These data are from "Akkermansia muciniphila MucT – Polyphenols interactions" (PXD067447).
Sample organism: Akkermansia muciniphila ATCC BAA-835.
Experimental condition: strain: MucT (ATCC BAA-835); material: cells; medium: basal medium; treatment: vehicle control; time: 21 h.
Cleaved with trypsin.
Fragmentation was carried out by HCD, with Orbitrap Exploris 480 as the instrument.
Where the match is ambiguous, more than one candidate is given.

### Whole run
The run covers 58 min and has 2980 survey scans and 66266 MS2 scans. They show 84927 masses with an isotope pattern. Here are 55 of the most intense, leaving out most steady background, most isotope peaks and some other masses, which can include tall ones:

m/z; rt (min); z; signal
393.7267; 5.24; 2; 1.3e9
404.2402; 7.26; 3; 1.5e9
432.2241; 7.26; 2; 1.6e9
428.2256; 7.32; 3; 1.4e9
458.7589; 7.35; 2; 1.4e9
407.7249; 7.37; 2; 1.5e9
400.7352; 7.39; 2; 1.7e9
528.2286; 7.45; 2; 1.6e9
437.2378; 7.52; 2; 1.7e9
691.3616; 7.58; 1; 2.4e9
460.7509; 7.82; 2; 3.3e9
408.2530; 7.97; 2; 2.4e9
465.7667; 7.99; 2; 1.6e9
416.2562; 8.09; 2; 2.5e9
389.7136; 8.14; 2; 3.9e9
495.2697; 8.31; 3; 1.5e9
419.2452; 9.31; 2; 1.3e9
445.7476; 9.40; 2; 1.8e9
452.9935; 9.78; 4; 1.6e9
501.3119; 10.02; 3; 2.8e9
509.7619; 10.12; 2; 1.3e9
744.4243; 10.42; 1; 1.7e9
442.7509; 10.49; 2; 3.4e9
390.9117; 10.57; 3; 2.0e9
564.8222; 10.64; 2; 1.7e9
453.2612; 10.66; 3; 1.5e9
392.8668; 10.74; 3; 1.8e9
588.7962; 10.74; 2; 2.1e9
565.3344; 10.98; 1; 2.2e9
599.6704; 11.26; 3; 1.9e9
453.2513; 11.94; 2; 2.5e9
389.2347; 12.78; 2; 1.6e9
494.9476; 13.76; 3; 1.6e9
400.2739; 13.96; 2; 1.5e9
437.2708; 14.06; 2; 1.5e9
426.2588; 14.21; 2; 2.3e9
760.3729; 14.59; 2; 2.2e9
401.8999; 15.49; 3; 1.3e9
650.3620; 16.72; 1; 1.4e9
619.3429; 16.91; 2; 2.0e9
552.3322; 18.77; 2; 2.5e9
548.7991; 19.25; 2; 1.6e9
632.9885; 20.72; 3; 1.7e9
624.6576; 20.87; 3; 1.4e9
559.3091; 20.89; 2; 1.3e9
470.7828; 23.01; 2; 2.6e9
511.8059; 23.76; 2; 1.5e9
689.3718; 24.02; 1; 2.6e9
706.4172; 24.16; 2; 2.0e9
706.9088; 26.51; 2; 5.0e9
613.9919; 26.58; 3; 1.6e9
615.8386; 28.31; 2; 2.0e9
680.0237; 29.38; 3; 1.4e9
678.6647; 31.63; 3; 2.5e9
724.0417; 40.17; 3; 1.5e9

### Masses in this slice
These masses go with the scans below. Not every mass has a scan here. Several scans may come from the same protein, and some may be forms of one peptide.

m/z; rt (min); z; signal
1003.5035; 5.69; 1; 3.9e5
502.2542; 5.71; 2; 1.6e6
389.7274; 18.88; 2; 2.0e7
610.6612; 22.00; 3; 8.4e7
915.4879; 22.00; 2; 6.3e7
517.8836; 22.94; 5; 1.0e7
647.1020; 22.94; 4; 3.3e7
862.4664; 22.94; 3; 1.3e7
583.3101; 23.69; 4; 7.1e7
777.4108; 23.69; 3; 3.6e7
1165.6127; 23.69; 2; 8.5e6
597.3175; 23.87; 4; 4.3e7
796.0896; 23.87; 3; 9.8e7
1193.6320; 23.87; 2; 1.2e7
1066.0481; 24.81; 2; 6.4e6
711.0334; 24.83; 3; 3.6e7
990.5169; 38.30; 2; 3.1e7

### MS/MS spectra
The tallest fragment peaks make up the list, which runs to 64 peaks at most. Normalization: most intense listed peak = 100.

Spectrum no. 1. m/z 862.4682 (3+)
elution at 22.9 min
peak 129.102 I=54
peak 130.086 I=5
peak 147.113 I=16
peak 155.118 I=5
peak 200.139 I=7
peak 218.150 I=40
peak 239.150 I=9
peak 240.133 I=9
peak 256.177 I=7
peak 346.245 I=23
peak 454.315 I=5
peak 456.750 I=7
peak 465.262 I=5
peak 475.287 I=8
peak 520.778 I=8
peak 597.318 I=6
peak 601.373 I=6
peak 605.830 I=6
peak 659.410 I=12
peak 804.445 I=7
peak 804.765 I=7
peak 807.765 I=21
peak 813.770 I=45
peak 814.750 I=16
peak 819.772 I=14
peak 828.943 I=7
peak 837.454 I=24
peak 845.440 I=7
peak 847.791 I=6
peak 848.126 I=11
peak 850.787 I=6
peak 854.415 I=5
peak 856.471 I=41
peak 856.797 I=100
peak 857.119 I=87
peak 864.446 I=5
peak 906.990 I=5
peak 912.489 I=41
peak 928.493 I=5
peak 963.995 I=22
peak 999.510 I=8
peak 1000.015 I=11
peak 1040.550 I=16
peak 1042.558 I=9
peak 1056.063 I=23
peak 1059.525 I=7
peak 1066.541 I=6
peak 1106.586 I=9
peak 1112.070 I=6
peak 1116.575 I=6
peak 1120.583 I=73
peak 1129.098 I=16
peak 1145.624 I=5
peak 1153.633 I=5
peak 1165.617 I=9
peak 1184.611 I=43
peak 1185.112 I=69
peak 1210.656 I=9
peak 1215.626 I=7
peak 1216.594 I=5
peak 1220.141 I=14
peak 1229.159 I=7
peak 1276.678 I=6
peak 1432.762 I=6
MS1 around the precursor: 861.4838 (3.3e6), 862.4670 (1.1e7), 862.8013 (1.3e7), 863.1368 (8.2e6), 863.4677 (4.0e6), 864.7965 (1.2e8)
Fragment matches: y1-H2O 129.102, y1-NH3 130.086, y1 147.113, y2-H2O 200.139, y2 218.150, b2-NH3 239.150, b2 256.177, y3 346.245, b4 454.315, b9++ 456.750, y4 475.287, b10++ 520.778, b12-NH3++ 597.318, b12++ 605.830, y6 659.410, y15-NH3++ 828.943, y15++ 837.454, prec-H2O+++ 856.471, prec-NH3+++ 856.797, b9 912.489, b18++ 963.995, b19++ 999.510, b19++ isotope 1000.015, b10 1040.550, b20++ 1056.063, y20++ 1066.541, b21-NH3++ 1112.070, b21++ 1120.583, y10 1145.624, b11 1153.633, y22++ 1165.617, b12 1210.656, b23++ 1220.141, y11 1276.678, y13 1432.762
Sequences that fit:
1. VRVVTANGDQLGVMNTRDALEKAK, 99%
Protein: Translation initiation factor IF-3 (infC, B2UMJ5)

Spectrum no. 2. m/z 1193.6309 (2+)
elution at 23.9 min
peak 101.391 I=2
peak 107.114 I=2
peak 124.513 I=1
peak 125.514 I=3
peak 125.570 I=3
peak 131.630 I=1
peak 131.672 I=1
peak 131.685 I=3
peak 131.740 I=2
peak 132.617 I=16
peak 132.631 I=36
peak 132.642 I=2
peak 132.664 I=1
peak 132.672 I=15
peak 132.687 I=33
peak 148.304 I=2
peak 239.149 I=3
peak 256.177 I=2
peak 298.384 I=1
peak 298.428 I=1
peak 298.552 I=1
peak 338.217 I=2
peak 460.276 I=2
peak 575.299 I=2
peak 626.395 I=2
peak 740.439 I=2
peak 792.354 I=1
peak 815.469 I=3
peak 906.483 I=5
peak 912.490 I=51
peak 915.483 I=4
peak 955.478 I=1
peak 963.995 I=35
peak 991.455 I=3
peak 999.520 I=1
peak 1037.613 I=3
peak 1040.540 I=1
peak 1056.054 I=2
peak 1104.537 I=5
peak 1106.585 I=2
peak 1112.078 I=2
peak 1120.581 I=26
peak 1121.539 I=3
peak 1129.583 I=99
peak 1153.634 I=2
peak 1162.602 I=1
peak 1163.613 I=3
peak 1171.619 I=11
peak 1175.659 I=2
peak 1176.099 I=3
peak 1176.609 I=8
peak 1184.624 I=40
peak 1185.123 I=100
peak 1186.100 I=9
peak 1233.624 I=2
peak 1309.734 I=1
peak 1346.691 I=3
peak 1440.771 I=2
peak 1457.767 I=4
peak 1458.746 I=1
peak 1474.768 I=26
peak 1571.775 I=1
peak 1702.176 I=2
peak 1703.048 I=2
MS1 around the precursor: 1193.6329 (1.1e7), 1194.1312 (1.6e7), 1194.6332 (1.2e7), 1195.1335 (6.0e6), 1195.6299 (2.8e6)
Against scan 1, this peptide measures about 199.14 Da lighter. The peaks in common include scan 1's b2, b9, b10, b11, b18++, b19++, b20++ and b21++. Shifted by that mass: scan 1's y6 to 460.276 (y4 here), y13 to 1233.624 (y11 here).
Fragment matches: b2-NH3 239.149, b2 256.177, b3-NH3 338.217, y4 460.276, y5 575.299, b6 626.395, b7 740.439, b17++ 906.483, b9 912.490, b18-NH3++ 955.478, b18++ 963.995, b19++ 999.520, b10 1040.540, b20++ 1056.054, b21-NH3++ 1112.078, b21++ 1120.581, b11 1153.634, y10 1176.609, prec-H2O++ 1184.624, prec-NH3++ 1185.123, y11 1233.624, b13 1309.734, y12 1346.691, b14 1440.771, y13-NH3 1457.767, y13 1474.768, y14-H2O 1571.775
Sequences that fit:
1. VRVVTANGDQLGVMNTRDALEK, 99%
Protein: Translation initiation factor IF-3 (infC, B2UMJ5)

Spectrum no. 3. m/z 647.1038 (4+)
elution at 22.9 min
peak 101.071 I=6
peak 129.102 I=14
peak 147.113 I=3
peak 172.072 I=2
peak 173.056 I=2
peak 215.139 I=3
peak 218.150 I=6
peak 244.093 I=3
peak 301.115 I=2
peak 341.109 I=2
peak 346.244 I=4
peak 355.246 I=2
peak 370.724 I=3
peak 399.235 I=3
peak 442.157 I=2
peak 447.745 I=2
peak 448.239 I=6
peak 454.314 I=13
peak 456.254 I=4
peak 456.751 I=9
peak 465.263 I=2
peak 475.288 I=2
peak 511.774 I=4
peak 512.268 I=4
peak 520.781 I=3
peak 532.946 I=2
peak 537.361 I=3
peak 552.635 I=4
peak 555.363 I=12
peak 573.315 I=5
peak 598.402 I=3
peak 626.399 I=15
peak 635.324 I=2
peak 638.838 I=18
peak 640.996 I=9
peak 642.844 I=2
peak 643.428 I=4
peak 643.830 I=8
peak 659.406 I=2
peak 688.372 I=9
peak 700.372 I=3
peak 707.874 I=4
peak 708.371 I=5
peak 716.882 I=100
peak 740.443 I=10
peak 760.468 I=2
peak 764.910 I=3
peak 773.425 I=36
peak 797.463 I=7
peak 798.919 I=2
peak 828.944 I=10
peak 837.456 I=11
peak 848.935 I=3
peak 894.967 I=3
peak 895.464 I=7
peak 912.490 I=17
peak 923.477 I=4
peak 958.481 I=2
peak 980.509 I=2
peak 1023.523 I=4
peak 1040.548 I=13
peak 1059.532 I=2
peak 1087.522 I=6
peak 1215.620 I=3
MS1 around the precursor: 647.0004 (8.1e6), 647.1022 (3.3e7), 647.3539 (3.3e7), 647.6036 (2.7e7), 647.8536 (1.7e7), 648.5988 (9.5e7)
The same neutral mass as scan 1, at another charge and at about the same time. The peaks in common include scan 1's b10, b10++, y1, y2, y3, y4, y6 and y15++.
Fragment matches: imm Q 101.071, y1-H2O 129.102, y1 147.113, NG internal 172.072, GD internal 173.056, y2 218.150, DQ internal 244.093, GDQ internal 301.115, y3 346.244, b3 355.246, b7++ 370.724, b8++ 399.235, b9-H2O++ 447.745, b9-NH3++ 448.239, b4 454.314, RDAL internal 456.254, b9++ 456.751, y4 475.288, b10-H2O++ 511.774, b10-NH3++ 512.268, b10++ 520.781, b5 555.363, y10++ 573.315, a6 598.402, b6 626.399, y11++ 638.838, prec-NH3++++ 642.844, y6 659.406, y12++ 688.372, y13-H2O++ 707.874, y13-NH3++ 708.371, y13++ 716.882, b7 740.443, y14-NH3++ 764.910, y14++ 773.425, b8 797.463, y15-NH3++ 828.944, y15++ 837.456, y16++ 894.967, b9-NH3 895.464, b9 912.490, y17++ 923.477, b10-NH3 1023.523, b10 1040.548
Sequences that fit:
1. VRVVTANGDQLGVMNTRDALEKAK, 99%
Protein: Translation initiation factor IF-3 (infC, B2UMJ5)

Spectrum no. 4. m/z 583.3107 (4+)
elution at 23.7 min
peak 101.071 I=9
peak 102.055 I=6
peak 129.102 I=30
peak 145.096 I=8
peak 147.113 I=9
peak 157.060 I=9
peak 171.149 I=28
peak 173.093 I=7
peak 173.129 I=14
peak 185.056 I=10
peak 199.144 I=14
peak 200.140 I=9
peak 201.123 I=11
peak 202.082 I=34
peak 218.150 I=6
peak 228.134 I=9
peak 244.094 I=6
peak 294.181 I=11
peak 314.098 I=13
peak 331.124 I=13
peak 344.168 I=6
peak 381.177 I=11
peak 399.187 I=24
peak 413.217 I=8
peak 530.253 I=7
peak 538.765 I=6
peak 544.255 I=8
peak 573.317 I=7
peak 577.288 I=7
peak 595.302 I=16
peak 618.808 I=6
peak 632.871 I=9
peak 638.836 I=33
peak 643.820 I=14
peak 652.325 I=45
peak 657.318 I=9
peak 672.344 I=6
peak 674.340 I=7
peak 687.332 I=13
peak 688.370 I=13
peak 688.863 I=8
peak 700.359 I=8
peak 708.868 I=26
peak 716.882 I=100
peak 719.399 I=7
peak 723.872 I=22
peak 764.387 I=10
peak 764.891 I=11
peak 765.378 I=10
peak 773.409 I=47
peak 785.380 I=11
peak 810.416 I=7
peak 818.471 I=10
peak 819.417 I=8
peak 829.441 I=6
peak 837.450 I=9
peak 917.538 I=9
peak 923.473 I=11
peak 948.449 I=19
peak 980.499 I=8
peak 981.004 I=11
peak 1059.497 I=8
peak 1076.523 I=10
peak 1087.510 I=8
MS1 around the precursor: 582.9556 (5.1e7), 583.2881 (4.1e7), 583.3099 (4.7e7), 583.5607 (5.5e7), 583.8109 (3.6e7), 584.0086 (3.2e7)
Compared with scan 1, this peptide measures about 255.17 Da lighter. The peaks in common include scan 1's y1, y2 and y15++. Moved by the same mass: that scan's b4 to 199.144 (b2 here), b9 to 657.318 (b7 here), b10 to 785.380 (b8 here).
Fragment matches: imm Q 101.071, imm E 102.055, y1-H2O 129.102, y1 147.113, a2 171.149, b2 199.144, y2-H2O 200.140, y2-NH3 201.123, y2 218.150, y10++ 573.317, y11++ 638.836, b7 657.318, y12++ 688.370, y13++ 716.882, b8 785.380, y15++ 837.450, y17++ 923.473, y18++ 980.499, y18++ isotope 981.004
Sequences that fit:
1. VVTANGDQLGVMNTRDALEKAK, 99%
Protein: Translation initiation factor IF-3 (infC, B2UMJ5)
Probably co-isolated: SNEINLQEFKMHEK [z=3] - b2 202.082, b3 331.124, y3 413.217, y4 544.255, y6 819.417, y8 1076.523

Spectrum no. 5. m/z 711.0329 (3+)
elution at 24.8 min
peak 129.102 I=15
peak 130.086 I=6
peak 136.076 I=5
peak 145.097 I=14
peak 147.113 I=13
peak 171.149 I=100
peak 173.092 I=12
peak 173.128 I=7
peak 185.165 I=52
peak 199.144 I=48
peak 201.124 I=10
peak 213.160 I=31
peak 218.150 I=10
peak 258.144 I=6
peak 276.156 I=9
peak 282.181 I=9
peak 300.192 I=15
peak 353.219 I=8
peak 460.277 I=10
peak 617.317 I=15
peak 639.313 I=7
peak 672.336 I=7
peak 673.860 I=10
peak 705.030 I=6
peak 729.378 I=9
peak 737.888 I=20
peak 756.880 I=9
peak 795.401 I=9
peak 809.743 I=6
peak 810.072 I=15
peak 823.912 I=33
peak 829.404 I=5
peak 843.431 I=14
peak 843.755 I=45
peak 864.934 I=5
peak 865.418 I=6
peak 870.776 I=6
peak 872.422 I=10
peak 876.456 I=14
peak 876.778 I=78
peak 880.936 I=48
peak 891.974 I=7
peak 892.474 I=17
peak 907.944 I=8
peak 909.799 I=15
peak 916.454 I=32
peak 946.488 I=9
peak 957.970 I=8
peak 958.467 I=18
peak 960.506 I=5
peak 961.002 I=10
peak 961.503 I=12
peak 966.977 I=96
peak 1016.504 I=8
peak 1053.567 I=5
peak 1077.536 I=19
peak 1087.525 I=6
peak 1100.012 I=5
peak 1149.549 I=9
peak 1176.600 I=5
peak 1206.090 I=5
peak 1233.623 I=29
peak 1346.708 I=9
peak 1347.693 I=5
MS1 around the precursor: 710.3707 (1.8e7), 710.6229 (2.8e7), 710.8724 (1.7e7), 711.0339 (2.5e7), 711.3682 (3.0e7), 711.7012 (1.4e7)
Against scan 4, this peptide measures about 199.14 Da lighter. The peaks in common include that scan's b2 and y1. Moved by the same mass, divided by the ion's charge: scan 4's y13++ to 617.317 (y11++ here), y15++ to 737.888 (y13++ here), y17++ to 823.912 (y15++ here), y18++ to 880.936 (y16++ here).
Fragment matches: y1-H2O 129.102, y1-NH3 130.086, TA-CO internal 145.097, y1 147.113, a2 171.149, TA internal 173.092, VT-CO internal 173.128, b2 199.144, VT internal 201.124, y2-H2O 258.144, y2 276.156, b3-H2O 282.181, b3 300.192, b4-H2O 353.219, y4 460.277, y11++ 617.317, b7-H2O 639.313, y12++ 673.860, prec-H2O+++ 705.030, y13-NH3++ 729.378, y13++ 737.888, y14++ 795.401, y15++ 823.912, y16-NH3++ 872.422, y16++ 880.936, y17-NH3++ 907.944, y17++ 916.454, y8 946.488, y18-H2O++ 957.970, y18-NH3++ 958.467, y18++ 966.977, y19++ 1016.504, y9 1077.536, y10 1176.600, y11 1233.623, y12 1346.708
Sequences that fit:
1. VVTANGDQLGVMNTRDALEK, 99%
Protein: Translation initiation factor IF-3 (infC, B2UMJ5)

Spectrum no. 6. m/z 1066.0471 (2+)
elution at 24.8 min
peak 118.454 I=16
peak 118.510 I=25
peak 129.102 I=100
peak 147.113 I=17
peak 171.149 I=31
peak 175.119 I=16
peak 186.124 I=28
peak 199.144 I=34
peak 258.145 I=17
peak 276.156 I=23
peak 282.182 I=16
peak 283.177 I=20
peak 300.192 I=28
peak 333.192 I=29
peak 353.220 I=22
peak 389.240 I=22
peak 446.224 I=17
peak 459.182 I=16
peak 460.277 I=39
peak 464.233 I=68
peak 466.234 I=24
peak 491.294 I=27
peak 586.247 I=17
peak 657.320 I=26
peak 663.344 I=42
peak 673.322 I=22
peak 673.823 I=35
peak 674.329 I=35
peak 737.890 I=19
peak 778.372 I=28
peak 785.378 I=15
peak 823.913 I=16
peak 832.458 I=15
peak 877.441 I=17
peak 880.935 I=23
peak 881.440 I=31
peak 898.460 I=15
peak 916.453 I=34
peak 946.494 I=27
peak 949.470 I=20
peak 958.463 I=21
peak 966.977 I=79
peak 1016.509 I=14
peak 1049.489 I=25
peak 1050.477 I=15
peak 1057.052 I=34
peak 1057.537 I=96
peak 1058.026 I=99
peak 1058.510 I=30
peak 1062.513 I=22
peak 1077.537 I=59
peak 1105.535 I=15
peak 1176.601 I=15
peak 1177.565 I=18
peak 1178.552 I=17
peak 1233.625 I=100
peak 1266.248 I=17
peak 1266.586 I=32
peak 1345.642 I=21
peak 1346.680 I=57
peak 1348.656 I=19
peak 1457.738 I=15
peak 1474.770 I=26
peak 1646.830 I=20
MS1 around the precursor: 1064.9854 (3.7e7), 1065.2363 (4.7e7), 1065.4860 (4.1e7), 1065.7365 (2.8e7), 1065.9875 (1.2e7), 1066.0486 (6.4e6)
The same neutral mass as scan 5, in a different charge state and at about the same time. Recurring here: that scan's y10, y11, y13++, y15++, y16++, y17++, y18++ and y19++.
Fragment matches: y1-H2O 129.102, y1 147.113, a2 171.149, b2 199.144, y2-H2O 258.145, y2 276.156, b3-H2O 282.182, b3 300.192, b4-H2O 353.220, y3 389.240, y4 460.277, b7 657.320, y13++ 737.890, b8 785.378, y15++ 823.913, y7 832.458, y16++ 880.935, b9-NH3 881.440, b9 898.460, y17++ 916.453, y8 946.494, y18-NH3++ 958.463, y18++ 966.977, y19++ 1016.509, prec-NH3++ 1057.537, y9 1077.537, y10 1176.601, y11 1233.625, y13-NH3 1457.738, y13 1474.770, y15 1646.830
Sequences that fit:
1. VVTANGDQLGVMNTRDALEK, 99%
Protein: Translation initiation factor IF-3 (infC, B2UMJ5)

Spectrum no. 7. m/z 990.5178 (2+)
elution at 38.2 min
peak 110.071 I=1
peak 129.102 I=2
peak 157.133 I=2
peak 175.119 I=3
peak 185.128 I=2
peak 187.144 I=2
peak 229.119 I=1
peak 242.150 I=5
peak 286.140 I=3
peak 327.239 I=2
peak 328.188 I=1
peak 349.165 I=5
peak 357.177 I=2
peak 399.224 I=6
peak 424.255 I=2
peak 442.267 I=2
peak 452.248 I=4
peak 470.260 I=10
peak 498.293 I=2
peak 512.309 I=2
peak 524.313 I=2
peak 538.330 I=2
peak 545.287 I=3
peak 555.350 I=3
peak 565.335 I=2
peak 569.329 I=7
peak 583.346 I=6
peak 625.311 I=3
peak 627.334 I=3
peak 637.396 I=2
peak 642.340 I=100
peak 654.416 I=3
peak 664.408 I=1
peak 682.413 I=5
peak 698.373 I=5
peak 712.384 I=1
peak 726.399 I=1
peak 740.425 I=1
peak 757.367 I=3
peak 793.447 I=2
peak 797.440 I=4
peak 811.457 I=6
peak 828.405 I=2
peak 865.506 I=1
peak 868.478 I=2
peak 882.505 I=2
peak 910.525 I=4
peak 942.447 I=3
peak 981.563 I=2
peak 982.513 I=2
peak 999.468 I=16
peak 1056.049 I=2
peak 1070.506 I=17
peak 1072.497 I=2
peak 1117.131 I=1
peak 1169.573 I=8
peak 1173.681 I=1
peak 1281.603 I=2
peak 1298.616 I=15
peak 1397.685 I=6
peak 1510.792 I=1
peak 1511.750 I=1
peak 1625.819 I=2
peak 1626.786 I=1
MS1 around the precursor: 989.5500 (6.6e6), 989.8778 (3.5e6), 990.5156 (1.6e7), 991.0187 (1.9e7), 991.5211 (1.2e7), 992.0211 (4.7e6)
Fragment matches: a2 157.133, y1 175.119, b2 185.128, LD internal 229.119, b3 242.150, GLD internal 286.140, DLV internal 328.188, y2 349.165, EVAG internal 357.177, LGLD internal 399.224, a5 442.267, b5-H2O 452.248, b5 470.260, y4 545.287, a6 555.350, b6-H2O 565.335, b6 583.346, y5-NH3 625.311, y5 642.340, a7 654.416, b7-H2O 664.408, b7 682.413, y6 757.367, b8-H2O 793.447, b8 811.457, y7 828.405, b9 910.525, y8 942.447, b10 981.563, y9 999.468, y10 1070.506, y11 1169.573, y12 1298.616, y13 1397.685
Sequences that fit:
1. ALGLDLVEVAGNADPPVC[+71.0371]R, 90%
Protein: Translation initiation factor IF-3 (infC, B2UMJ5)

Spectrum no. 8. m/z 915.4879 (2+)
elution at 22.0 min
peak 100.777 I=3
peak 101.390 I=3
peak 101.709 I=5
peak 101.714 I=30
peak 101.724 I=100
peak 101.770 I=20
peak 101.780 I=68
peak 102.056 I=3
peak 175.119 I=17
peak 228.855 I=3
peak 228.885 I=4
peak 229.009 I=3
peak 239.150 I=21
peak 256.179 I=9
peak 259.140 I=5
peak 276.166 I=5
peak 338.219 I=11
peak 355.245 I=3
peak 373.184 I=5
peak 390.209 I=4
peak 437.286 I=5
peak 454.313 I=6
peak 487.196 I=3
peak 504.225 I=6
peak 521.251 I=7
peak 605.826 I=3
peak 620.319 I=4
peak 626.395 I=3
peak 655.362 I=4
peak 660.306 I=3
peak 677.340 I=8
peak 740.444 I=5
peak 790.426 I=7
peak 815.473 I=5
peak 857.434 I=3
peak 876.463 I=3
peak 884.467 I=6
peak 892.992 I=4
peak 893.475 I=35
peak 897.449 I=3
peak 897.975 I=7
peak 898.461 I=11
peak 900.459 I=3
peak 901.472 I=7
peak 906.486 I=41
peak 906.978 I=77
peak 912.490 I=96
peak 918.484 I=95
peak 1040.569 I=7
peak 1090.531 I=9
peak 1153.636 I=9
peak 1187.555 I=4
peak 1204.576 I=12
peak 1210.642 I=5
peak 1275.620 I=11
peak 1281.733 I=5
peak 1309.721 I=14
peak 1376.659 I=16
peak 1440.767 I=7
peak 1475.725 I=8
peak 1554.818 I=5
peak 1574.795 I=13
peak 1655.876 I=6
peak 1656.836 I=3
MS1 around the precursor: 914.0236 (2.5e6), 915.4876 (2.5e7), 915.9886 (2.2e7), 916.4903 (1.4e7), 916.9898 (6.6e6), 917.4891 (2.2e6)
Relative to scan 2, this peptide measures about 556.29 Da lighter. Shared peaks include that scan's b2, b6, b7, b9, b11, b13 and b14. Shifted by that mass: scan 2's y10 to 620.319 (y5 here), y11 to 677.340 (y6 here), y13 to 918.484 (y8 here).
Fragment matches: y1 175.119, b2-NH3 239.150, b2 256.179, y2-NH3 259.140, y2 276.166, b3-NH3 338.219, b3 355.245, y3-NH3 373.184, y3 390.209, b4-NH3 437.286, b4 454.313, y4-NH3 504.225, y4 521.251, b12++ 605.826, y5 620.319, b6 626.395, b13++ 655.362, y6-NH3 660.306, y6 677.340, b7 740.444, y7 790.426, y16-NH3++ 857.434, prec-H2O++ 906.486, prec-NH3++ 906.978, b9 912.490, y8 918.484, y10 1090.531, b11 1153.636, y11-NH3 1187.555, y11 1204.576, b12 1210.642, y12 1275.620, a13 1281.733, b13 1309.721, y13 1376.659, b14 1440.767, y14 1475.725, b15 1554.818, y15 1574.795, b16 1655.876
Sequences that fit:
1. VRVVTANGDQLGVMNTR, 99%
Protein: Translation initiation factor IF-3 (infC, B2UMJ5)

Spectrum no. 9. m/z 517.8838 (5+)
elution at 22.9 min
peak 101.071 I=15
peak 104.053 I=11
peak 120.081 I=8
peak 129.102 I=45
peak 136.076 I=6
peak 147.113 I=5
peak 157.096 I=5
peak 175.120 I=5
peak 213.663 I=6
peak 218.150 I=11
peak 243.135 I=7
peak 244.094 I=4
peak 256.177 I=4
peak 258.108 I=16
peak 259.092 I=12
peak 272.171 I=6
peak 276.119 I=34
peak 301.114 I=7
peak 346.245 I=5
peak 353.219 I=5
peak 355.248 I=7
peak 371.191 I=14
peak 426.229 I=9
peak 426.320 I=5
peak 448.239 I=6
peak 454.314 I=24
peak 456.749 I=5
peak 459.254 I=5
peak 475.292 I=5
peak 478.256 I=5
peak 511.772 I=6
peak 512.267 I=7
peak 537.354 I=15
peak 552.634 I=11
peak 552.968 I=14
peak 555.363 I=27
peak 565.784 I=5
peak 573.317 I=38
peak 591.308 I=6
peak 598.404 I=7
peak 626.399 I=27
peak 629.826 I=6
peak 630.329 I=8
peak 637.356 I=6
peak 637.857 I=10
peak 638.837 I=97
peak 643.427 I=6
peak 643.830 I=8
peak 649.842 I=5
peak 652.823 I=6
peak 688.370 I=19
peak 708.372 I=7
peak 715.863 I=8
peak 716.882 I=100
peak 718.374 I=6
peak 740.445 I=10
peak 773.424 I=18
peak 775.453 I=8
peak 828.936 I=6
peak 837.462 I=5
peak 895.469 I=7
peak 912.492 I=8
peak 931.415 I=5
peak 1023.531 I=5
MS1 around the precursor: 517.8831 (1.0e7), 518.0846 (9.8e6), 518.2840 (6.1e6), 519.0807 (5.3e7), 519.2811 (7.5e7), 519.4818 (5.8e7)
The same neutral mass as scan 1, in a different charge state and at about the same time. Recurring here: that scan's b4, b9, b9++, y1, y2, y3, y4 and y15++.
Fragment matches: imm Q 101.071, imm M 104.053, b2-NH3++ 120.081, y1-H2O 129.102, y1 147.113, GV internal 157.096, y2 218.150, LE internal 243.135, DQ internal 244.094, b2 256.177, GDQ internal 301.114, y3 346.245, b3 355.248, y11+++ 426.229, a4 426.320, b9-NH3++ 448.239, b4 454.314, b9++ 456.749, y12+++ 459.254, y4 475.292, y13+++ 478.256, b10-H2O++ 511.772, b10-NH3++ 512.267, b5-H2O 537.354, b5 555.363, y10++ 573.317, a6 598.404, b6 626.399, y11-H2O++ 629.826, y11-NH3++ 630.329, y11++ 638.837, y12++ 688.370, y13-NH3++ 708.372, y13++ 716.882, b7 740.445, y14++ 773.424, y15-NH3++ 828.936, y15++ 837.462, b9-NH3 895.469, b9 912.492, b10-NH3 1023.531
Sequences that fit:
1. VRVVTANGDQLGVMNTRDALEKAK, 99%
Protein: Translation initiation factor IF-3 (infC, B2UMJ5)

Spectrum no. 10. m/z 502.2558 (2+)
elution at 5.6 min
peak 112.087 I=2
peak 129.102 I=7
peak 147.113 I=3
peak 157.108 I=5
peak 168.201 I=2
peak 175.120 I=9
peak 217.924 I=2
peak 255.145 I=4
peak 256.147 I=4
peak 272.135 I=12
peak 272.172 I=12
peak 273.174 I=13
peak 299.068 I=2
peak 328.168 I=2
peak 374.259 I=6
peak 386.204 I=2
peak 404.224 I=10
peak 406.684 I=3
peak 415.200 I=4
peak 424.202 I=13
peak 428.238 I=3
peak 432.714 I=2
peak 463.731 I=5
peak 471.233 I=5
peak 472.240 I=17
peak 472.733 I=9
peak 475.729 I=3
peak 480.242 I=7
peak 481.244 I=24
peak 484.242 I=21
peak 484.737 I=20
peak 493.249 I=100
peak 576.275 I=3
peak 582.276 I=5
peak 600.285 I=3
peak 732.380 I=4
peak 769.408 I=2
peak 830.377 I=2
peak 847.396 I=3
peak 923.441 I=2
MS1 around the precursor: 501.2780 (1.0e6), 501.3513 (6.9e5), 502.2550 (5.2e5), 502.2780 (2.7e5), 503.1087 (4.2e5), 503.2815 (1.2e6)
Fragment matches: imm R-NH3 112.087, y1-H2O 157.108, y1 175.120, b2 272.135, y3 404.224, b7-NH3++ 406.684, b7++ 415.200, y7++ 424.202, b3 428.238, prec-H2O++ 493.249, y5 576.275, b5-H2O 582.276, b5 600.285, y6 732.380, y7-NH3 830.377, y7 847.396
Sequences that fit:
1. RDRGDQTR, 99%
Protein: Translation initiation factor IF-3 (infC, B2UMJ5)

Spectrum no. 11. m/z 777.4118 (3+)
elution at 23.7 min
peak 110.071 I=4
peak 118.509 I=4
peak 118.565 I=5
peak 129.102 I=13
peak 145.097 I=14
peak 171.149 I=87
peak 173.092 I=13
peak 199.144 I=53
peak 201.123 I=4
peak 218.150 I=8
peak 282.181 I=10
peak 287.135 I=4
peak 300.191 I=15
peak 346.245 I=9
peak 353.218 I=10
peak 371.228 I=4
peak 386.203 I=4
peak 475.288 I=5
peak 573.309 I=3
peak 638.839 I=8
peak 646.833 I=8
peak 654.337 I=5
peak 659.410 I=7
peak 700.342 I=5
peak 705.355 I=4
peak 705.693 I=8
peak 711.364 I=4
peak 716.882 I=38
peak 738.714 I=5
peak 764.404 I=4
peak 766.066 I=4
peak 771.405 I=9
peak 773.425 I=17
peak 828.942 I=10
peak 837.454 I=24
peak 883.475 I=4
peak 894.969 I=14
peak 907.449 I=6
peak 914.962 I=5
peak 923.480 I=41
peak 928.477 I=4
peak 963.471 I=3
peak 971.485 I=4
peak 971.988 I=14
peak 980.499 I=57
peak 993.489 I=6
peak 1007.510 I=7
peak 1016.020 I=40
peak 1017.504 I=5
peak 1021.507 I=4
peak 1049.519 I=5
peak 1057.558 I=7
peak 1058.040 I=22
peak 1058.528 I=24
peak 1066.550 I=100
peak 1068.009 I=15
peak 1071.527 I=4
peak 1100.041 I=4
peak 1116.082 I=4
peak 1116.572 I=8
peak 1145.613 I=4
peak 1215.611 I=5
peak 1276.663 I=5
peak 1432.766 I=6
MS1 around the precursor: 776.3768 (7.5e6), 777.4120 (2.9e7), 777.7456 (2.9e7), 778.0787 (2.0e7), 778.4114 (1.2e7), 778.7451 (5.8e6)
Same neutral mass as scan 4, at another charge and at about the same time. The peaks in common include that scan's b2, y2, y11++, y13++, y15++, y17++ and y18++.
Fragment matches: y1-H2O 129.102, TA-CO internal 145.097, a2 171.149, TA internal 173.092, b2 199.144, y2-NH3 201.123, y2 218.150, b3-H2O 282.181, TAN internal 287.135, b3 300.191, y3 346.245, b4-H2O 353.218, b4 371.228, VTAN internal 386.203, y4 475.288, y11++ 638.839, y6 659.410, y20+++ 711.364, y13++ 716.882, prec-H2O+++ 771.405, y14++ 773.425, y15-NH3++ 828.942, y15++ 837.454, y16++ 894.969, y17-NH3++ 914.962, y17++ 923.480, b18++ 928.477, y18-NH3++ 971.988, y18++ 980.499, y19-NH3++ 1007.510, y19++ 1016.020, y20++ 1066.550, y21++ 1116.082, y11 1276.663, y13 1432.766
Sequences that fit:
1. VVTANGDQLGVMNTRDALEKAK, 99%
Protein: Translation initiation factor IF-3 (infC, B2UMJ5)

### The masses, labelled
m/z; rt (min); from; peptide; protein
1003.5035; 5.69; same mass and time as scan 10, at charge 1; RDRGDQTR; infC
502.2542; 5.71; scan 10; RDRGDQTR; infC
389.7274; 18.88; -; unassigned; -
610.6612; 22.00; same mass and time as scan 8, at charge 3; VRVVTANGDQLGVMNTR; infC
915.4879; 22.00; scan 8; VRVVTANGDQLGVMNTR; infC
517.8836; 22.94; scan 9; VRVVTANGDQLGVMNTRDALEKAK; infC
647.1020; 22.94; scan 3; VRVVTANGDQLGVMNTRDALEKAK; infC
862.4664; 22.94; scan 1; VRVVTANGDQLGVMNTRDALEKAK; infC
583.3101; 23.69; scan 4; VVTANGDQLGVMNTRDALEKAK; infC
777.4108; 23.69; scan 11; VVTANGDQLGVMNTRDALEKAK; infC
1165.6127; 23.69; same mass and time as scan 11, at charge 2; VVTANGDQLGVMNTRDALEKAK; infC
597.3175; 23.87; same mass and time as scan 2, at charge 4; VRVVTANGDQLGVMNTRDALEK; infC
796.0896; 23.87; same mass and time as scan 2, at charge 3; VRVVTANGDQLGVMNTRDALEK; infC
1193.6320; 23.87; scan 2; VRVVTANGDQLGVMNTRDALEK; infC
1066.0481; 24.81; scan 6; VVTANGDQLGVMNTRDALEK; infC
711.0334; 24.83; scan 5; VVTANGDQLGVMNTRDALEK; infC
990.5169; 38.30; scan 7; ALGLDLVEVAGNADPPVC[+71.0371]R; infC

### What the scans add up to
- Scans 1, 2, 3, 4, 5, 6, 7, 8, 9, 10 and 11: 7 peptides of Translation initiation factor IF-3 (infC, B2UMJ5). These scans cover residues 15-22 and 32-74 of its 212 residues.